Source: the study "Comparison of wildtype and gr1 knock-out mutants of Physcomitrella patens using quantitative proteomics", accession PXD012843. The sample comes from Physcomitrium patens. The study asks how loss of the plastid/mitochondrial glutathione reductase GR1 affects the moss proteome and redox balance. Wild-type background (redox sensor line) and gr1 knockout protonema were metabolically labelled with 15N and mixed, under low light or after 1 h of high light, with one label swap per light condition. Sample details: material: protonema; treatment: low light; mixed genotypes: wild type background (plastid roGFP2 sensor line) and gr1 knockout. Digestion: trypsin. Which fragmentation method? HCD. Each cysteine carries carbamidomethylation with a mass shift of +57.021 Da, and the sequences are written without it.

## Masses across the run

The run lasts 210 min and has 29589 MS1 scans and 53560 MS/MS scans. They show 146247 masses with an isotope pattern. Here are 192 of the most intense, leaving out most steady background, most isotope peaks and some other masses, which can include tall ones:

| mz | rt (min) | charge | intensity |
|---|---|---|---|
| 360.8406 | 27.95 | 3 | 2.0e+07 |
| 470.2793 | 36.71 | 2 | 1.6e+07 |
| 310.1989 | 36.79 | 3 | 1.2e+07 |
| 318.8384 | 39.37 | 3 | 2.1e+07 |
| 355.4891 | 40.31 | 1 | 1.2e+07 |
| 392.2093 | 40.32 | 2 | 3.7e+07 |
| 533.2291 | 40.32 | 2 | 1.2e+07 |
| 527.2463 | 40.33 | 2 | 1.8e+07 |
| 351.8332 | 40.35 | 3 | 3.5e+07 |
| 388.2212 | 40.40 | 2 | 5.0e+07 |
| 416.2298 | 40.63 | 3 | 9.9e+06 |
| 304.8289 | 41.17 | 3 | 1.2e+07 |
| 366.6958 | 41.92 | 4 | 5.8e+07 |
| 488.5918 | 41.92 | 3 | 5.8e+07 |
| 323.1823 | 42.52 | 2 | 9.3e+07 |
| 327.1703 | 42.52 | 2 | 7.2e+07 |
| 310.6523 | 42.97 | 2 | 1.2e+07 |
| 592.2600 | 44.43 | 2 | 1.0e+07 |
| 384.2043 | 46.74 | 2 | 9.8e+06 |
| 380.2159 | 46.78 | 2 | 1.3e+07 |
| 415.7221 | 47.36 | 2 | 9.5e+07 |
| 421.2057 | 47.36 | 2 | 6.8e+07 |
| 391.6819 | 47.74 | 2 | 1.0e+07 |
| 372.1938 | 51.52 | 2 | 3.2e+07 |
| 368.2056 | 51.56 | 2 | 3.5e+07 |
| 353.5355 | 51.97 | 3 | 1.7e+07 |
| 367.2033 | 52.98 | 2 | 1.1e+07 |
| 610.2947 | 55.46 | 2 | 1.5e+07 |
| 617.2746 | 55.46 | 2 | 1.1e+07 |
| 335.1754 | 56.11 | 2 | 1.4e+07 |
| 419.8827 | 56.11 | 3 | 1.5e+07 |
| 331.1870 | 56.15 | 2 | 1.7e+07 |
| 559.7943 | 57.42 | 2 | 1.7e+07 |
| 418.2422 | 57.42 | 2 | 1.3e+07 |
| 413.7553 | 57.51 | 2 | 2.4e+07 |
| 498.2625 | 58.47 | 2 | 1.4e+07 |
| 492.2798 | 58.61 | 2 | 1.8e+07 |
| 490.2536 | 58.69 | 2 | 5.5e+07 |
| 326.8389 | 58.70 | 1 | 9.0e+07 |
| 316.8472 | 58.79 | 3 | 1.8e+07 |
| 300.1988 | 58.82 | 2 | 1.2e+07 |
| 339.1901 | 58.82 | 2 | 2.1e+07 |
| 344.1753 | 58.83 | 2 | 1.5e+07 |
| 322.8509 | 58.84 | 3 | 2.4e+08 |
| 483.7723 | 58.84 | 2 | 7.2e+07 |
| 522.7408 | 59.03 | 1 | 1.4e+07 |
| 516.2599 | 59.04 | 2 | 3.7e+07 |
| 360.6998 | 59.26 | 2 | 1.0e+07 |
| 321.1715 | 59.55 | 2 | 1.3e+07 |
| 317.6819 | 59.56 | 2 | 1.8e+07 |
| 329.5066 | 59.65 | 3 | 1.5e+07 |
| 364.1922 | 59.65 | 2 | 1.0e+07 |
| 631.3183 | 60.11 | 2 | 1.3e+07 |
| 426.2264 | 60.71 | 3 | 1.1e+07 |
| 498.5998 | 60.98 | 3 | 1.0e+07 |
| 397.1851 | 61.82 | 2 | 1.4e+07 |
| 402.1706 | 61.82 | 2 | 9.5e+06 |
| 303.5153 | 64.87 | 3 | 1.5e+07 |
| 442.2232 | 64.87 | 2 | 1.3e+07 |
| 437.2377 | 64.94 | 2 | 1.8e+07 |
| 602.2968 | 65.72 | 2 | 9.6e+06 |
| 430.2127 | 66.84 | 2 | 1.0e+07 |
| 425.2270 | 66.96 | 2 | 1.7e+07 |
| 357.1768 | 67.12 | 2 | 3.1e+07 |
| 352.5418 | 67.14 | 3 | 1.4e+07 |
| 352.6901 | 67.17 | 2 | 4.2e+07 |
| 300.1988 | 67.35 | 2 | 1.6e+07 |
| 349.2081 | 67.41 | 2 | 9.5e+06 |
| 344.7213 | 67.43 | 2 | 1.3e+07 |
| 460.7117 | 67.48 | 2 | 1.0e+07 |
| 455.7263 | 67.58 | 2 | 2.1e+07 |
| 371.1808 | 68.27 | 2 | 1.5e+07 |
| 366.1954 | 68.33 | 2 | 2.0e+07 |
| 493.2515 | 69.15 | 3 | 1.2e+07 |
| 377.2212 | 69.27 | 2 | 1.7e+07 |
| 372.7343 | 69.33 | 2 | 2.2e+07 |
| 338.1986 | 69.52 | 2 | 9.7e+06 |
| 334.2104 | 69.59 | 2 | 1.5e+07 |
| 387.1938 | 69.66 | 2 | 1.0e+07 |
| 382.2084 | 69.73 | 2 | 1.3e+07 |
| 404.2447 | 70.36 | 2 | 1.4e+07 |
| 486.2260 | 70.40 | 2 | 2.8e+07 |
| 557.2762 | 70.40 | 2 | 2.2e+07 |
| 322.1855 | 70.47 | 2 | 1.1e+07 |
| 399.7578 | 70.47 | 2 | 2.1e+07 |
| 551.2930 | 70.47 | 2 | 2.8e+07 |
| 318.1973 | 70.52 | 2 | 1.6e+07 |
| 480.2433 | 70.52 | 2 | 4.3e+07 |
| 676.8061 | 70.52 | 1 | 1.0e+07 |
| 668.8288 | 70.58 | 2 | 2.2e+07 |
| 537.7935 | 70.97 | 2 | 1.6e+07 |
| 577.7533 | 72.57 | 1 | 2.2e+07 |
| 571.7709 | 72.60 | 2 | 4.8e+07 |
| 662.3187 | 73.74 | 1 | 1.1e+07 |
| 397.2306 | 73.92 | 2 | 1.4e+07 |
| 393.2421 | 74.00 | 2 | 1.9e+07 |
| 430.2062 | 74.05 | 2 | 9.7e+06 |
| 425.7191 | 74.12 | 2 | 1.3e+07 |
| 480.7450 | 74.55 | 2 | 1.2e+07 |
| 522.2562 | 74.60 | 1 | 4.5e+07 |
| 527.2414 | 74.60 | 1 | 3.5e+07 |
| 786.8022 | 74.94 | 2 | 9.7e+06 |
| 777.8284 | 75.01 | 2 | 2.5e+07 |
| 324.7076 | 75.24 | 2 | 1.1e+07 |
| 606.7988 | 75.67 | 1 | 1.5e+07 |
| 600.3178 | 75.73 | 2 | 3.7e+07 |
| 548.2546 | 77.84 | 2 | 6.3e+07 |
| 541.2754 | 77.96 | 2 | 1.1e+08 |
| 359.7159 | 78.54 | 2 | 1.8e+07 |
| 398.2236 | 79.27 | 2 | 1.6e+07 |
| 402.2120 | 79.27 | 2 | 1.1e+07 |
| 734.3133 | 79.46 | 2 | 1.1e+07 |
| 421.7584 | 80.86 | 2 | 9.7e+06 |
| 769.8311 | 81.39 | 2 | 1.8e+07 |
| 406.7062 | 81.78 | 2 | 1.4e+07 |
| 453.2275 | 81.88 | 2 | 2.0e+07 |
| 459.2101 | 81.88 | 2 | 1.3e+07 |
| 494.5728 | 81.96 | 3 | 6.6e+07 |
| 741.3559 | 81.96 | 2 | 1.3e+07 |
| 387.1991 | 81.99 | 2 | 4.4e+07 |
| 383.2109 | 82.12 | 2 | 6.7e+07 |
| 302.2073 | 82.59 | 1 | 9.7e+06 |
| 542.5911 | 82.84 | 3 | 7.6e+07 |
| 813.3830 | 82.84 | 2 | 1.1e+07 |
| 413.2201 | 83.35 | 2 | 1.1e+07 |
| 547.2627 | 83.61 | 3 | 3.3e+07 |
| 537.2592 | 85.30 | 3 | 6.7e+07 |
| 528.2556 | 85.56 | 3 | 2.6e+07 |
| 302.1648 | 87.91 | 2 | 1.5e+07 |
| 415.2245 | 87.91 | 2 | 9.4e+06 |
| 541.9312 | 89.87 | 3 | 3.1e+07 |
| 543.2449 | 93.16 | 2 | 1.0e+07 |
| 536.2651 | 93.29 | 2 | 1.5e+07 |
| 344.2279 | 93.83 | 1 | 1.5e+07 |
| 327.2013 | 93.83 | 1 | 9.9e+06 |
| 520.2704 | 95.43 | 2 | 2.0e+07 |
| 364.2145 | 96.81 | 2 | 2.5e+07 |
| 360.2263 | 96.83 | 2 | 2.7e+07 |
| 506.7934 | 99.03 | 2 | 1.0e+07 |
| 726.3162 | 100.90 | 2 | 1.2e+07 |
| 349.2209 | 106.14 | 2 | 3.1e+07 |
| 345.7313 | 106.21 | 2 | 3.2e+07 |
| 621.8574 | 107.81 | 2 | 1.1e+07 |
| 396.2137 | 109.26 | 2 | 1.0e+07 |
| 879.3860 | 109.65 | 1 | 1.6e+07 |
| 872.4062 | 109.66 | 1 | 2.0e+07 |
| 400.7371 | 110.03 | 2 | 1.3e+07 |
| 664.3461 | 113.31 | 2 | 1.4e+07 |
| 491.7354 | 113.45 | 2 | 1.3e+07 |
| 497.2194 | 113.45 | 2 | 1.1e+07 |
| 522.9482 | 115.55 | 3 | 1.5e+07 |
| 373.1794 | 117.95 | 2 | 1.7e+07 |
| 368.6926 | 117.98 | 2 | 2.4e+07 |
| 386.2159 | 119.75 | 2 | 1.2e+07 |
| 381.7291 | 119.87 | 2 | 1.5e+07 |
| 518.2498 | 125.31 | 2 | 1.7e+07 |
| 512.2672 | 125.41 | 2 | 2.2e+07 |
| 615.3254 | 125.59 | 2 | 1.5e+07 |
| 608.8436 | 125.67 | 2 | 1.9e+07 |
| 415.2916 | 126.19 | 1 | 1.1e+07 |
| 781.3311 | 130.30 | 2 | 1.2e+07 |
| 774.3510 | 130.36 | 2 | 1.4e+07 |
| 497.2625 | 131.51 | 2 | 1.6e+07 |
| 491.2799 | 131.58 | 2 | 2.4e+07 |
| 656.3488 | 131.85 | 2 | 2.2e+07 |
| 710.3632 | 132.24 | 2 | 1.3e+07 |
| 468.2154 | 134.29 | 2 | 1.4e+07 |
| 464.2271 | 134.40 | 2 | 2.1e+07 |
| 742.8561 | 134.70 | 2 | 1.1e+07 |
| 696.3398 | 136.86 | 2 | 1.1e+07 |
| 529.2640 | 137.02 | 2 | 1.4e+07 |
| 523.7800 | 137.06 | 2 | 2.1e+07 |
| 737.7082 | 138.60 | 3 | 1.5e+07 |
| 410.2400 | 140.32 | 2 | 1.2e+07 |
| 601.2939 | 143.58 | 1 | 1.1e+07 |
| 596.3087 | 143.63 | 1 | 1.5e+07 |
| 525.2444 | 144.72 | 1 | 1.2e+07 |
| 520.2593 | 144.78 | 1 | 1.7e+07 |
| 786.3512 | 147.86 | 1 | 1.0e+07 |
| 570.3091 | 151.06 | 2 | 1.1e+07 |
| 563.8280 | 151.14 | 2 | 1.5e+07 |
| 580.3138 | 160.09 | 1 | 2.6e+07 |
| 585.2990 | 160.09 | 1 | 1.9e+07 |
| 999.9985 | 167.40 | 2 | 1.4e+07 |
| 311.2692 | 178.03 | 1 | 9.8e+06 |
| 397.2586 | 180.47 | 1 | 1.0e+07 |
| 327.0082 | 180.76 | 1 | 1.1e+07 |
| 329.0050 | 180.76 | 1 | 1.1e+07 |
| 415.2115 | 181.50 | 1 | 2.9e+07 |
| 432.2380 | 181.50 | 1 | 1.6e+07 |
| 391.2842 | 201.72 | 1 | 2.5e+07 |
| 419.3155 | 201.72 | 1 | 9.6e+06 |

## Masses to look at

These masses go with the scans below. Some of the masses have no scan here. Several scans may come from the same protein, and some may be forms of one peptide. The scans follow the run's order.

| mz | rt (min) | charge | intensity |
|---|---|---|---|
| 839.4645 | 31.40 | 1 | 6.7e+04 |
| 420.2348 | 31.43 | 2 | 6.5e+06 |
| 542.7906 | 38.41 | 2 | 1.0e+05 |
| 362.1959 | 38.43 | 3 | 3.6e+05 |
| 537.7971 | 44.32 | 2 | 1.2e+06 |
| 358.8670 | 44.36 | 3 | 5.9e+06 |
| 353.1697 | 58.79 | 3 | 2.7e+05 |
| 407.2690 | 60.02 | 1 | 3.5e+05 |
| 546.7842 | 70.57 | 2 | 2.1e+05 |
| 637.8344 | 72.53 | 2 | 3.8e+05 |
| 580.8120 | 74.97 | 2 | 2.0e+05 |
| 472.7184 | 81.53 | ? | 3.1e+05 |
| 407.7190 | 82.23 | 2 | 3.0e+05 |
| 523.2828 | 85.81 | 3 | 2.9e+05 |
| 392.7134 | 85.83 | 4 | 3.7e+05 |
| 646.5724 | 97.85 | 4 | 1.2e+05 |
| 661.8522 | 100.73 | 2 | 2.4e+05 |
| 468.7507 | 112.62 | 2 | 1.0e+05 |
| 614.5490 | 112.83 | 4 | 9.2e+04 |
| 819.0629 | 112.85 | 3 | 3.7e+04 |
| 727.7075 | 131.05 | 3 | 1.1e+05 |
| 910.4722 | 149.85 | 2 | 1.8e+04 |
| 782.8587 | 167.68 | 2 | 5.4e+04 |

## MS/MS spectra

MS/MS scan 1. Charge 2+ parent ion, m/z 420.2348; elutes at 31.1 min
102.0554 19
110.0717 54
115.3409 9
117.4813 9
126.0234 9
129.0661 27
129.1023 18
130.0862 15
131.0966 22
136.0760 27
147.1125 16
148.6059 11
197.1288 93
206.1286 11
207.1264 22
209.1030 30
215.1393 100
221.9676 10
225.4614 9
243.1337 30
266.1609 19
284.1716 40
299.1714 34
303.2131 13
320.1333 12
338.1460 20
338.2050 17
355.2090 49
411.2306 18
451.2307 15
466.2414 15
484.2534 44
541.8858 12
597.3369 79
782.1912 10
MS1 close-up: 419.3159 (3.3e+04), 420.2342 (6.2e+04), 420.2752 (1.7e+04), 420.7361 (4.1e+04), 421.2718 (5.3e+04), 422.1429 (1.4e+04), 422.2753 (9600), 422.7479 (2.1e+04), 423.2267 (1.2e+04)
Putative peptide: EILEAHK
ID confidence: 0.99
Runners-up: none close
Protein: Photosystem I P700 chlorophyll a apoprotein A1 (psaA, Q8MFA3)
Peak identities: 102.0554 (a1), 110.0717 (Imm-H), 129.1023 (y1-H2O), 130.0862 (y1-NH3), 147.1125 (y1), 209.1030 (internal AH), 215.1393 (a2), 243.1337 (b2), 266.1609 (y2-H2O), 284.1716 (y2), 299.1714 (y5++), 320.1333 (internal EAH-H2O), 338.1460 (internal EAH), 338.2050 (b3-H2O), 355.2090 (y3), 411.2306 (precursor-H2O++), 451.2307 (internal LEAH), 466.2414 (y4-H2O), 484.2534 (y4), 597.3369 (y5)

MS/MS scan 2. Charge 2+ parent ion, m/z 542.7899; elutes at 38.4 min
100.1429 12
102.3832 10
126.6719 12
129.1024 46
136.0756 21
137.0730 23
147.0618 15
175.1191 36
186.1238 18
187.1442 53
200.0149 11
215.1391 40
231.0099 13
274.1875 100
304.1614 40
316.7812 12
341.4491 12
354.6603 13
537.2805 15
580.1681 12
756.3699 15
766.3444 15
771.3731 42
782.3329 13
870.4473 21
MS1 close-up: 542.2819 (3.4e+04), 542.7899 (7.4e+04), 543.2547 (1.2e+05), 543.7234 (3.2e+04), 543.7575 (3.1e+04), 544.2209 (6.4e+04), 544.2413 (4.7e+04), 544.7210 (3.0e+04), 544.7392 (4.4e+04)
Putative peptide: TLVSHTGDVR
ID confidence: 0.90
Runners-up: none close
Protein: Uncharacterized protein (LOC112293626, A0A2K1J972)
Peak identities: 175.1191 (y1), 187.1442 (a2), 215.1391 (b2), 274.1875 (y2), 771.3731 (y7), 870.4473 (y8)

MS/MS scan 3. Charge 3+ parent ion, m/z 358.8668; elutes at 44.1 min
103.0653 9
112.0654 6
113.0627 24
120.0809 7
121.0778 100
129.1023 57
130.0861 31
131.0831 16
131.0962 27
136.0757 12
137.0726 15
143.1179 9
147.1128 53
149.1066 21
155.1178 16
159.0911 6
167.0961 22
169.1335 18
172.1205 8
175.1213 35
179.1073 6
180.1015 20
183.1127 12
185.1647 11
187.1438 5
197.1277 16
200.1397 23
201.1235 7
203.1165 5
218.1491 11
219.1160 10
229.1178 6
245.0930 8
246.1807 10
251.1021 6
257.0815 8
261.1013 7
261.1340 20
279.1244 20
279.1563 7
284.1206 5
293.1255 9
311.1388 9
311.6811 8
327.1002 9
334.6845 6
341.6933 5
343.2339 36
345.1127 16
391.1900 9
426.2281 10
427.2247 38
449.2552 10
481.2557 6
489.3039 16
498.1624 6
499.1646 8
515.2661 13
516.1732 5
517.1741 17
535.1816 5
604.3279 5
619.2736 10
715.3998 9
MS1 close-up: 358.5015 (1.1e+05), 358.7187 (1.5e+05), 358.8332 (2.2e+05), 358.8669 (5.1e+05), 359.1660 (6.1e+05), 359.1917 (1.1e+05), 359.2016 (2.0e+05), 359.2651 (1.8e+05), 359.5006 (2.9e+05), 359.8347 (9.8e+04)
Putative peptide: IM(+15.99)VEKDPVK
ID confidence: 0.95
Runners-up: none close
Protein: Photosystem I P700 chlorophyll a apoprotein A1 (psaA, Q8MFA3)
Peak identities: 129.1023 (y1-H2O), 130.0861 (y1-NH3), 147.1128 (y1), 172.1205 (y3++), 197.1277 (b2-CH4SO), 246.1807 (y2), 343.2339 (y3), 449.2552 (y8-CH4SO++), 481.2557 (y8++), 715.3998 (y6)

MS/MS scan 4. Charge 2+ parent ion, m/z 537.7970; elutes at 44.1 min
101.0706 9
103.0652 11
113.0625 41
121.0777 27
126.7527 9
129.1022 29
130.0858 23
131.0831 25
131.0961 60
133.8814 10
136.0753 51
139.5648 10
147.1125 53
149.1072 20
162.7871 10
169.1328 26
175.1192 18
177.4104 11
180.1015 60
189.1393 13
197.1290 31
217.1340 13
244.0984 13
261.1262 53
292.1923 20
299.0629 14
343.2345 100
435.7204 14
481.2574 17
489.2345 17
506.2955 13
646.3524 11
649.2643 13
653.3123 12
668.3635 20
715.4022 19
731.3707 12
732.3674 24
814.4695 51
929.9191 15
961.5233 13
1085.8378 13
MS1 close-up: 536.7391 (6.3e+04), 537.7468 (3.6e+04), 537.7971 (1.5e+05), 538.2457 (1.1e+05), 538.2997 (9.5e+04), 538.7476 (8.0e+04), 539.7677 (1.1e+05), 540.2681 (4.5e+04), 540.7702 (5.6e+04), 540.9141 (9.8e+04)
Same neutral mass as scan 3, in a different charge state and at about the same time. Recurring here: that scan's y1, y3, y6 and y8++.
Putative peptide: IM(+15.99)VEKDPVK
ID confidence: 0.99
Runners-up: none close
Protein: Photosystem I P700 chlorophyll a apoprotein A1 (psaA, Q8MFA3)
Peak identities: 129.1022 (y1-H2O), 130.0858 (y1-NH3), 147.1125 (y1), 197.1290 (b2-CH4SO), 261.1262 (b2), 343.2345 (y3), 481.2574 (y8++), 489.2345 (b4), 668.3635 (b6-CH4SO), 715.4022 (y6), 732.3674 (b6), 814.4695 (y7)

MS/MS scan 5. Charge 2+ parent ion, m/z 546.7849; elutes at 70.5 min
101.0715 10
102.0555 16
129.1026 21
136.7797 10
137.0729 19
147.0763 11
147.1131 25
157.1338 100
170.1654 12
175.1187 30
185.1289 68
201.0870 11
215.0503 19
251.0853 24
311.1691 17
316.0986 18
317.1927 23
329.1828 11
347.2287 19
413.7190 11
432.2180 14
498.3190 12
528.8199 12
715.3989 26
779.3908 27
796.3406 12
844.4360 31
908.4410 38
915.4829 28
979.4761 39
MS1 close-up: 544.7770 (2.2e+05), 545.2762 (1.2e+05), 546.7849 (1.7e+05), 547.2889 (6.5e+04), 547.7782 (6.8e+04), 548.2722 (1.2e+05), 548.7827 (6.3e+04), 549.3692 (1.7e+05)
Putative peptide: IAEGM(+15.99)VESLK
ID confidence: 0.99
Runners-up: none close
Protein: Uncharacterized protein (LOC112293626, A0A2K1J972)
Peak identities: 102.0555 (Imm-E), 129.1026 (y1-H2O), 147.1131 (y1), 157.1338 (a2), 185.1289 (b2), 201.0870 (internal AE), 347.2287 (y3), 715.3989 (y7-CH4SO), 779.3908 (y7), 844.4360 (y8-CH4SO), 908.4410 (y8), 915.4829 (y9-CH4SO), 979.4761 (y9)

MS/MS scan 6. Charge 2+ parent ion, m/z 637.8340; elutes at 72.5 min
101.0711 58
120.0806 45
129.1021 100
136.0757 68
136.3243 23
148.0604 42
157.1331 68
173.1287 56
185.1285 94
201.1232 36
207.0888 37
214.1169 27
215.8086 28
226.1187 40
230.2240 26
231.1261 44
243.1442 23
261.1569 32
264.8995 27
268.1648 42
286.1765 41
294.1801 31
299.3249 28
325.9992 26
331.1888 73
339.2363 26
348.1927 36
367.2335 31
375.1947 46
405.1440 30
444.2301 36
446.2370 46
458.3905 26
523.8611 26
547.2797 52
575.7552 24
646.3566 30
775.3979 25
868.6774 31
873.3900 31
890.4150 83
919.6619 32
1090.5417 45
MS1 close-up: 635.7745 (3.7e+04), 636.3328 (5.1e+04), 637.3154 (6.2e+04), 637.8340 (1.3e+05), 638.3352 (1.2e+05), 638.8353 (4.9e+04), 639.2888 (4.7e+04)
Putative peptide: LATVDEVTANKN
ID confidence: 0.99
Runners-up: none close
Protein: Uncharacterized protein (LOC112293626, A0A2K1J972)
Peak identities: 157.1331 (a2), 185.1285 (b2), 243.1442 (y2-H2O), 261.1569 (y2), 268.1648 (b3-H2O), 286.1765 (b3), 367.2335 (b4-H2O), 375.1947 (y3), 446.2370 (y4), 547.2797 (y5), 646.3566 (y6), 775.3979 (y7), 873.3900 (y8-NH3), 890.4150 (y8), 1090.5417 (y10)

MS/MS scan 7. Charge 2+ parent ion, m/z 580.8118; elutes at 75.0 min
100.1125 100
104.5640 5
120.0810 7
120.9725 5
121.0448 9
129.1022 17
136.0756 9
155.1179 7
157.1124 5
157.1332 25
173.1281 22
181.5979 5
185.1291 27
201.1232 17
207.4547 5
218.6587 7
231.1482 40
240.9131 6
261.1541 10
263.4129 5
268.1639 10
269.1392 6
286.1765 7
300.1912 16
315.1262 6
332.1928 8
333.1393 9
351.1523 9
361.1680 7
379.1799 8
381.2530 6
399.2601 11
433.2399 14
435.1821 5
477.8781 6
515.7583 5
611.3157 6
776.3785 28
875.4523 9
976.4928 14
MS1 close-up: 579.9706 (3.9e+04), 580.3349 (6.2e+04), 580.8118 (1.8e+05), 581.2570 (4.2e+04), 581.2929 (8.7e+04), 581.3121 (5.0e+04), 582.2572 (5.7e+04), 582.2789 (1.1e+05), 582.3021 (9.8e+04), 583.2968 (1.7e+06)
Against scan 6, the neutral mass is about 114.04 Da lighter. Recurring here: that scan's b2 and b3. Moved by the same mass: that scan's y3 to 261.1541 (y2 here), y4 to 332.1928 (y3 here), y5 to 433.2399 (y4 here), y8 to 776.3785 (y7 here), y10 to 976.4928 (y9 here).
Putative peptide: LATVDEVTANK
ID confidence: 0.99
Runners-up: none close
Protein: Uncharacterized protein (LOC112293626, A0A2K1J972)
Peak identities: 129.1022 (y1-H2O), 157.1332 (a2), 185.1291 (b2), 261.1541 (y2), 268.1639 (b3-H2O), 286.1765 (b3), 332.1928 (y3), 433.2399 (y4), 515.7583 (y10-NH3++), 776.3785 (y7), 875.4523 (y8), 976.4928 (y9)

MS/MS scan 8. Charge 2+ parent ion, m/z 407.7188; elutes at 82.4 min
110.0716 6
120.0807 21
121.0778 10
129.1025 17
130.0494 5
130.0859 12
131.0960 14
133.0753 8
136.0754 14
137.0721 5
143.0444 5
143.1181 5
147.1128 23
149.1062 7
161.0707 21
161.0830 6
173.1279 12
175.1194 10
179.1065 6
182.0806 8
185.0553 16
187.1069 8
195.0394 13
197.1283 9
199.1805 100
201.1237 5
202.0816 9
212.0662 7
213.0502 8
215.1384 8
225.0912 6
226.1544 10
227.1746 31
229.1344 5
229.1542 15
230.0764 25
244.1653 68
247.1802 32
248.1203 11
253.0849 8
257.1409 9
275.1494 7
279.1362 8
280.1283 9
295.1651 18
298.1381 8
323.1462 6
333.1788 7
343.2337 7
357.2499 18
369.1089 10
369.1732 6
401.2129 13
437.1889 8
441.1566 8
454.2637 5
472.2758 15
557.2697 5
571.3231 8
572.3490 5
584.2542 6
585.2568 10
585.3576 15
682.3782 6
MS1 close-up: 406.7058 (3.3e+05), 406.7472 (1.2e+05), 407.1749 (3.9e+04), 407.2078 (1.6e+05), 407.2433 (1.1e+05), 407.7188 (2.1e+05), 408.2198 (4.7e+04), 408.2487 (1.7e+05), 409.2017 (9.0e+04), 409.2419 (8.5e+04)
Putative peptide: DNLDLPK
ID confidence: 0.99
Runners-up: none close
Protein: Uncharacterized protein (LOC112293626, A0A2K1J972)
Peak identities: 129.1025 (y1-H2O), 130.0859 (y1-NH3), 147.1128 (y1), 202.0816 (a2), 212.0662 (b2-H2O), 213.0502 (b2-NH3), 226.1544 (y2-H2O), 230.0764 (b2), 244.1653 (y2), 357.2499 (y3), 441.1566 (b4-NH3), 454.2637 (y4-H2O), 472.2758 (y4), 585.3576 (y5), 682.3782 (y6-NH3)

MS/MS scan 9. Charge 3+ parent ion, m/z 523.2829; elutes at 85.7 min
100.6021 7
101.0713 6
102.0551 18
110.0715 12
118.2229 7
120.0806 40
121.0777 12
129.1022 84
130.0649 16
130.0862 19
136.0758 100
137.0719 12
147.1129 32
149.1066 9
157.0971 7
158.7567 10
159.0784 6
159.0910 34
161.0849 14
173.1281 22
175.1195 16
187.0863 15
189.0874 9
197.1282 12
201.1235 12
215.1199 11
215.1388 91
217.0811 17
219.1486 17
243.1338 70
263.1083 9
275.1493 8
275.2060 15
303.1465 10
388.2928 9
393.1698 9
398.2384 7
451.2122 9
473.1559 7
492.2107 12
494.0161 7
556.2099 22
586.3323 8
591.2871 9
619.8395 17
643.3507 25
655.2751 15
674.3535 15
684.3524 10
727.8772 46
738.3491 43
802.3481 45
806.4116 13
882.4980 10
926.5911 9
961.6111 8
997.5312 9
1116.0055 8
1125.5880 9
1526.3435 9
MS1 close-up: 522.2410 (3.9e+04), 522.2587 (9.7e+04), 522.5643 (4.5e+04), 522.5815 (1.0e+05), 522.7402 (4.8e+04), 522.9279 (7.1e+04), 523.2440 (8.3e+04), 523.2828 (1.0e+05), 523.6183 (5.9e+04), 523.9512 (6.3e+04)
Putative peptide: ISELQDHIEDLKK
ID confidence: 0.99
Runners-up: none close
Protein: Uncharacterized protein (LOC112293626, A0A2K1J972)
Peak identities: 101.0713 (Imm-Q), 102.0551 (Imm-E), 110.0715 (Imm-H), 129.1022 (y1-H2O), 130.0862 (y1-NH3), 147.1129 (y1), 173.1281 (a2), 201.1235 (b2), 275.2060 (y2), 388.2928 (y3), 619.8395 (y10++), 684.3524 (y11++), 727.8772 (y12++), 882.4980 (y7), 997.5312 (y8), 1125.5880 (y9)

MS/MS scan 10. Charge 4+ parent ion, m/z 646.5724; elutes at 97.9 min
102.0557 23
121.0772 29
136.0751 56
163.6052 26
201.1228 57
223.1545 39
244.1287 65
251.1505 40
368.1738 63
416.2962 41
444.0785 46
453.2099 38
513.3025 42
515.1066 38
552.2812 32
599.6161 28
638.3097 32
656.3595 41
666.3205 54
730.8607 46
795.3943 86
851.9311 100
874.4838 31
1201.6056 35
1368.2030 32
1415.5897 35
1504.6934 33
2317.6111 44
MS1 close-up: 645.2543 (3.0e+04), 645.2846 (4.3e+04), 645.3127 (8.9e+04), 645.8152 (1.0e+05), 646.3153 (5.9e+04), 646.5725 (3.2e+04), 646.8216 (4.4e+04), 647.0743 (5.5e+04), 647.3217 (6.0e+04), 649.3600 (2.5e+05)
Putative peptide: HLSDVNSQLEGERDTEELDLRK
ID confidence: 0.90
Runners-up: none close
Protein: Uncharacterized protein (LOC112293626, A0A2K1J972)
Peak identities: 102.0557 (Imm-E), 201.1228 (internal LS), 223.1545 (a2), 251.1505 (b2), 368.1738 (b7-H2O++), 416.2962 (y3), 453.2099 (b4), 552.2812 (b5), 666.3205 (b6), 730.8607 (y12++), 795.3943 (y13++), 851.9311 (y14++)

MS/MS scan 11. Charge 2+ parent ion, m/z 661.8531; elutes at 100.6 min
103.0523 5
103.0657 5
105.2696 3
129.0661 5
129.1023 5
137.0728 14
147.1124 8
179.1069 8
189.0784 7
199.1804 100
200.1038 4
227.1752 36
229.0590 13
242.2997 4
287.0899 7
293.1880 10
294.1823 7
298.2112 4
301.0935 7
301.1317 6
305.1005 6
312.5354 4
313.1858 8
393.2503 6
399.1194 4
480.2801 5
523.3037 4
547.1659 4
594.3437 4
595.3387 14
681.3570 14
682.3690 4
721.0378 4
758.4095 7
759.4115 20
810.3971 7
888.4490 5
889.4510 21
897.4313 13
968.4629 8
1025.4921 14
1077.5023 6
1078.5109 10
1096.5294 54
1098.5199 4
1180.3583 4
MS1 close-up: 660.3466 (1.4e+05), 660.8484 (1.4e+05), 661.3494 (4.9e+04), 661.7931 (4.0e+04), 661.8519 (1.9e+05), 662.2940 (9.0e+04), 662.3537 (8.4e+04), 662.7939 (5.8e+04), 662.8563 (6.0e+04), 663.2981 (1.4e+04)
Putative peptide: LIAGASEGGSSVFK
ID confidence: 0.99
Runners-up: none close
Protein: aspartate--tRNA ligase (LOC112274283, A0A7I4C6V1)
Peak identities: 129.0661 (internal AG), 129.1023 (y1-H2O), 147.1124 (y1), 199.1804 (a2), 200.1038 (internal AGA), 227.1752 (b2), 294.1823 (y2), 298.2112 (b3), 313.1858 (internal IAGA), 393.2503 (y3), 480.2801 (y4), 681.3570 (y7), 810.3971 (y8), 897.4313 (y9), 968.4629 (y10), 1025.4921 (y11), 1078.5109 (y12-H2O), 1096.5294 (y12)

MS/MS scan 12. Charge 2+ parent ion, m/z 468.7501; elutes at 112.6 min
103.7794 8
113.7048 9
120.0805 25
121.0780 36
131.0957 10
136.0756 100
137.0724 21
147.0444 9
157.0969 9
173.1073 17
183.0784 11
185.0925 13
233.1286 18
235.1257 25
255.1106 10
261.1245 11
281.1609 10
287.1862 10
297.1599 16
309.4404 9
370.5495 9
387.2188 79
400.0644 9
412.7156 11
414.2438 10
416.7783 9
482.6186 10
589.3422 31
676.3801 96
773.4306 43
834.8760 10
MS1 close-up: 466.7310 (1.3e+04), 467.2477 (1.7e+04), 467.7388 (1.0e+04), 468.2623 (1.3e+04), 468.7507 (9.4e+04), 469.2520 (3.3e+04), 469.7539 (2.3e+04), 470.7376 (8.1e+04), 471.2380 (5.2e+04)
Putative peptide: YPSGIRPF
ID confidence: 0.60
Runners-up: anything else (0.40)
Protein: aspartate--tRNA ligase (LOC112274283, A0A7I4C6V1), if the peptide is right
Peak identities: 120.0805 (Imm-F), 136.0756 (Imm-Y), 157.0969 (internal PS-CO), 185.0925 (internal PS), 233.1286 (a2), 261.1245 (b2), 387.2188 (y7++), 414.2438 (internal SGIR), 589.3422 (y5), 676.3801 (y6), 773.4306 (y7)

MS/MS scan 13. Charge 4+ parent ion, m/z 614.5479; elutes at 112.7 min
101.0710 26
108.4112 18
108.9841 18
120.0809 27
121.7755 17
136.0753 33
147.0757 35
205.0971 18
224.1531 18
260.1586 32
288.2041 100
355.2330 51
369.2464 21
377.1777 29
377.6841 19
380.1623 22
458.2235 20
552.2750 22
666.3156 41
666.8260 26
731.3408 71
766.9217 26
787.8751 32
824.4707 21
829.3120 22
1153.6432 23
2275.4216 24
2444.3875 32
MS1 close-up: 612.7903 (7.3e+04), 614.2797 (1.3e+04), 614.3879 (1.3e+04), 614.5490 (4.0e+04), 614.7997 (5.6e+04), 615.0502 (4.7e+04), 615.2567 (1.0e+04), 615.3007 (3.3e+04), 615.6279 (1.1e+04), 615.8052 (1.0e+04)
Compared with scan 10, the neutral mass is about 128.10 Da lighter. The peaks in common include that scan's b5 and b6. Moved by the same mass, divided by the ion's charge: that scan's y3 to 288.2041 (y2 here), y12++ to 666.8260 (y11++ here), y13++ to 731.3408 (y12++ here), y14++ to 787.8751 (y13++ here).
Putative peptide: HLSDVNSQLEGERDTEELDLR
ID confidence: 0.90
Runners-up: none close
Protein: Uncharacterized protein (LOC112293626, A0A2K1J972)
Peak identities: 101.0710 (Imm-Q), 288.2041 (y2), 377.1777 (b7++), 458.2235 (internal SQLE), 552.2750 (b5), 666.3156 (b6), 666.8260 (y11++), 731.3408 (y12++), 787.8751 (y13++)

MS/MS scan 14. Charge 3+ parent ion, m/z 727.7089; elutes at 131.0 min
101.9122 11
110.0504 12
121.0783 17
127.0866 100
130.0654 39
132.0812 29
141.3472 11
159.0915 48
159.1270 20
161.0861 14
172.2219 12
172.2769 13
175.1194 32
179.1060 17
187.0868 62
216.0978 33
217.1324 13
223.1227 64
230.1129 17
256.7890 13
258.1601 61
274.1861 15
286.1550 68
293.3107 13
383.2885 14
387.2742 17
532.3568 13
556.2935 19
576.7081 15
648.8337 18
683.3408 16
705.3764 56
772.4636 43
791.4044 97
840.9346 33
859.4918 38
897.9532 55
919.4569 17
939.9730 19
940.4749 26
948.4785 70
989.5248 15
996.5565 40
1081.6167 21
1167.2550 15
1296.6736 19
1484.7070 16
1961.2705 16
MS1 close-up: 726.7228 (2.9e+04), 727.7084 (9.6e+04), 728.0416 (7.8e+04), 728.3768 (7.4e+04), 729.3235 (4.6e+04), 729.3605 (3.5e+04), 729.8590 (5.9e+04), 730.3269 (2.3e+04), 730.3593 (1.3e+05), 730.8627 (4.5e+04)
Putative peptide: VWTNVGDLGQDHSGQTVLVR
ID confidence: 0.99
Runners-up: none close
Protein: aspartate--tRNA ligase (LOC112274283, A0A7I4C6V1)
Peak identities: 159.0915 (Imm-W), 175.1194 (y1), 216.0978 (internal TN), 230.1129 (internal QT), 258.1601 (a2), 274.1861 (y2), 286.1550 (b2), 387.2742 (y3), 556.2935 (y10++), 648.8337 (y12++), 705.3764 (y13++), 772.4636 (y7), 791.4044 (y15++), 840.9346 (y16++), 859.4918 (y8), 897.9532 (y17++), 939.9730 (y18-NH3++), 940.4749 (y18-NH3++ iso1), 948.4785 (y18++), 996.5565 (y9), 1296.6736 (y12)

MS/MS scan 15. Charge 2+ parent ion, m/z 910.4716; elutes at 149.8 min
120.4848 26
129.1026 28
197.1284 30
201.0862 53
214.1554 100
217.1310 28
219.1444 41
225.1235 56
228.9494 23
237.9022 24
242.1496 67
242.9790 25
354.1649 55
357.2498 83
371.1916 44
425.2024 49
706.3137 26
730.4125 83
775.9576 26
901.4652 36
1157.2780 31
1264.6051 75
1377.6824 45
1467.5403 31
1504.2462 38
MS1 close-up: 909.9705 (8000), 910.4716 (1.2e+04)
Putative peptide: QLEAINEQYPFEPLK with an M+1 precursor
ID confidence: 0.90
Runners-up: none close
Protein: aspartate--tRNA ligase (LOC112274283, A0A7I4C6V1)
Peak identities: 129.1026 (y1-H2O), 201.0862 (internal EA), 214.1554 (a2), 225.1235 (b2-NH3), 242.1496 (b2), 354.1649 (b3-NH3), 357.2498 (y3), 371.1916 (b3), 425.2024 (b4-NH3), 730.4125 (y6), 1264.6051 (y10)

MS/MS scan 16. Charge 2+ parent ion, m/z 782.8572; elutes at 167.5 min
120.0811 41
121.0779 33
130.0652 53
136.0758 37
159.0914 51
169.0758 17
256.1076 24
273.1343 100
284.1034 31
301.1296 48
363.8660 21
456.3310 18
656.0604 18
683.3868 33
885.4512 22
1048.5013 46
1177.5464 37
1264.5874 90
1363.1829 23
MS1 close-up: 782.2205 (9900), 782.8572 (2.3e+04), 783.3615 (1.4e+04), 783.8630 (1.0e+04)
Putative peptide: NWSEYSDFLTFR
ID confidence: 0.90
Runners-up: none close
Protein: Photosystem I P700 chlorophyll a apoprotein A1 (psaA, Q8MFA3)
Peak identities: 120.0811 (Imm-F), 136.0758 (Imm-Y), 159.0914 (Imm-W), 273.1343 (a2), 284.1034 (b2-NH3), 301.1296 (b2), 683.3868 (y5), 885.4512 (y7), 1048.5013 (y8), 1177.5464 (y9), 1264.5874 (y10)

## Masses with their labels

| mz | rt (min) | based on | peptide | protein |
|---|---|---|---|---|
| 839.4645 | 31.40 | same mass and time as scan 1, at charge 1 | EILEAHK | psaA |
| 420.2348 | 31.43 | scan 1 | EILEAHK | psaA |
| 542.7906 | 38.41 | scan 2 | TLVSHTGDVR | Uncharacterized protein (A0A2K1J972) |
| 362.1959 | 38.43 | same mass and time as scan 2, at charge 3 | TLVSHTGDVR | Uncharacterized protein (A0A2K1J972) |
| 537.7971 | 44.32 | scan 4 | IM(+15.99)VEKDPVK | psaA |
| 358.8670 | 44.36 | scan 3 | IM(+15.99)VEKDPVK | psaA |
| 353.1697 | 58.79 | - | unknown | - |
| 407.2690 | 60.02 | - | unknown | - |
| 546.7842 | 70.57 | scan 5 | IAEGM(+15.99)VESLK | Uncharacterized protein (A0A2K1J972) |
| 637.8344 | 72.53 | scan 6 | LATVDEVTANKN | Uncharacterized protein (A0A2K1J972) |
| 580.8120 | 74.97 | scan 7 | LATVDEVTANK | Uncharacterized protein (A0A2K1J972) |
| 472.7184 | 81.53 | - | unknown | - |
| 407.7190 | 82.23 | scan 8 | DNLDLPK | Uncharacterized protein (A0A2K1J972) |
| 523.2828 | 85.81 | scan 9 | ISELQDHIEDLKK | Uncharacterized protein (A0A2K1J972) |
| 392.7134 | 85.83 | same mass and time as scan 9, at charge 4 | ISELQDHIEDLKK | Uncharacterized protein (A0A2K1J972) |
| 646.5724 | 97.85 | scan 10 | HLSDVNSQLEGERDTEELDLRK | Uncharacterized protein (A0A2K1J972) |
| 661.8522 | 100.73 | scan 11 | LIAGASEGGSSVFK | aspartate--tRNA ligase (A0A7I4C6V1) |
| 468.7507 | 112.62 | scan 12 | YPSGIRPF (uncertain) | aspartate--tRNA ligase (A0A7I4C6V1), if the peptide is right |
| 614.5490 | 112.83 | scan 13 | HLSDVNSQLEGERDTEELDLR | Uncharacterized protein (A0A2K1J972) |
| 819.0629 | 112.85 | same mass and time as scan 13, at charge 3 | HLSDVNSQLEGERDTEELDLR | Uncharacterized protein (A0A2K1J972) |
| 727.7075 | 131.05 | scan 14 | VWTNVGDLGQDHSGQTVLVR | aspartate--tRNA ligase (A0A7I4C6V1) |
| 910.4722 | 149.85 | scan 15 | QLEAINEQYPFEPLK with an M+1 precursor | aspartate--tRNA ligase (A0A7I4C6V1) |
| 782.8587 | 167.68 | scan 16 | NWSEYSDFLTFR | psaA |

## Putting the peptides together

- Scans 1, 3, 4 and 16: 3 peptides of Photosystem I P700 chlorophyll a apoprotein A1 (psaA, Q8MFA3). These scans cover residues 12-20, 265-276 and 321-327 of its 750 residues.
- Scans 2, 5, 6, 7, 8, 9, 10 and 13: 8 peptides of Uncharacterized protein (LOC112293626, A0A2K1J972). These scans cover residues 63-72, 102-123, 138-150, 259-265, 275-284 and 412-423 of its 467 residues.
- Scans 11, 14 and 15: 3 peptides of aspartate--tRNA ligase (LOC112274283, A0A7I4C6V1). These scans cover residues 92-111, 276-289 and 377-391 of its 554 residues. Scan 12 may belong here too.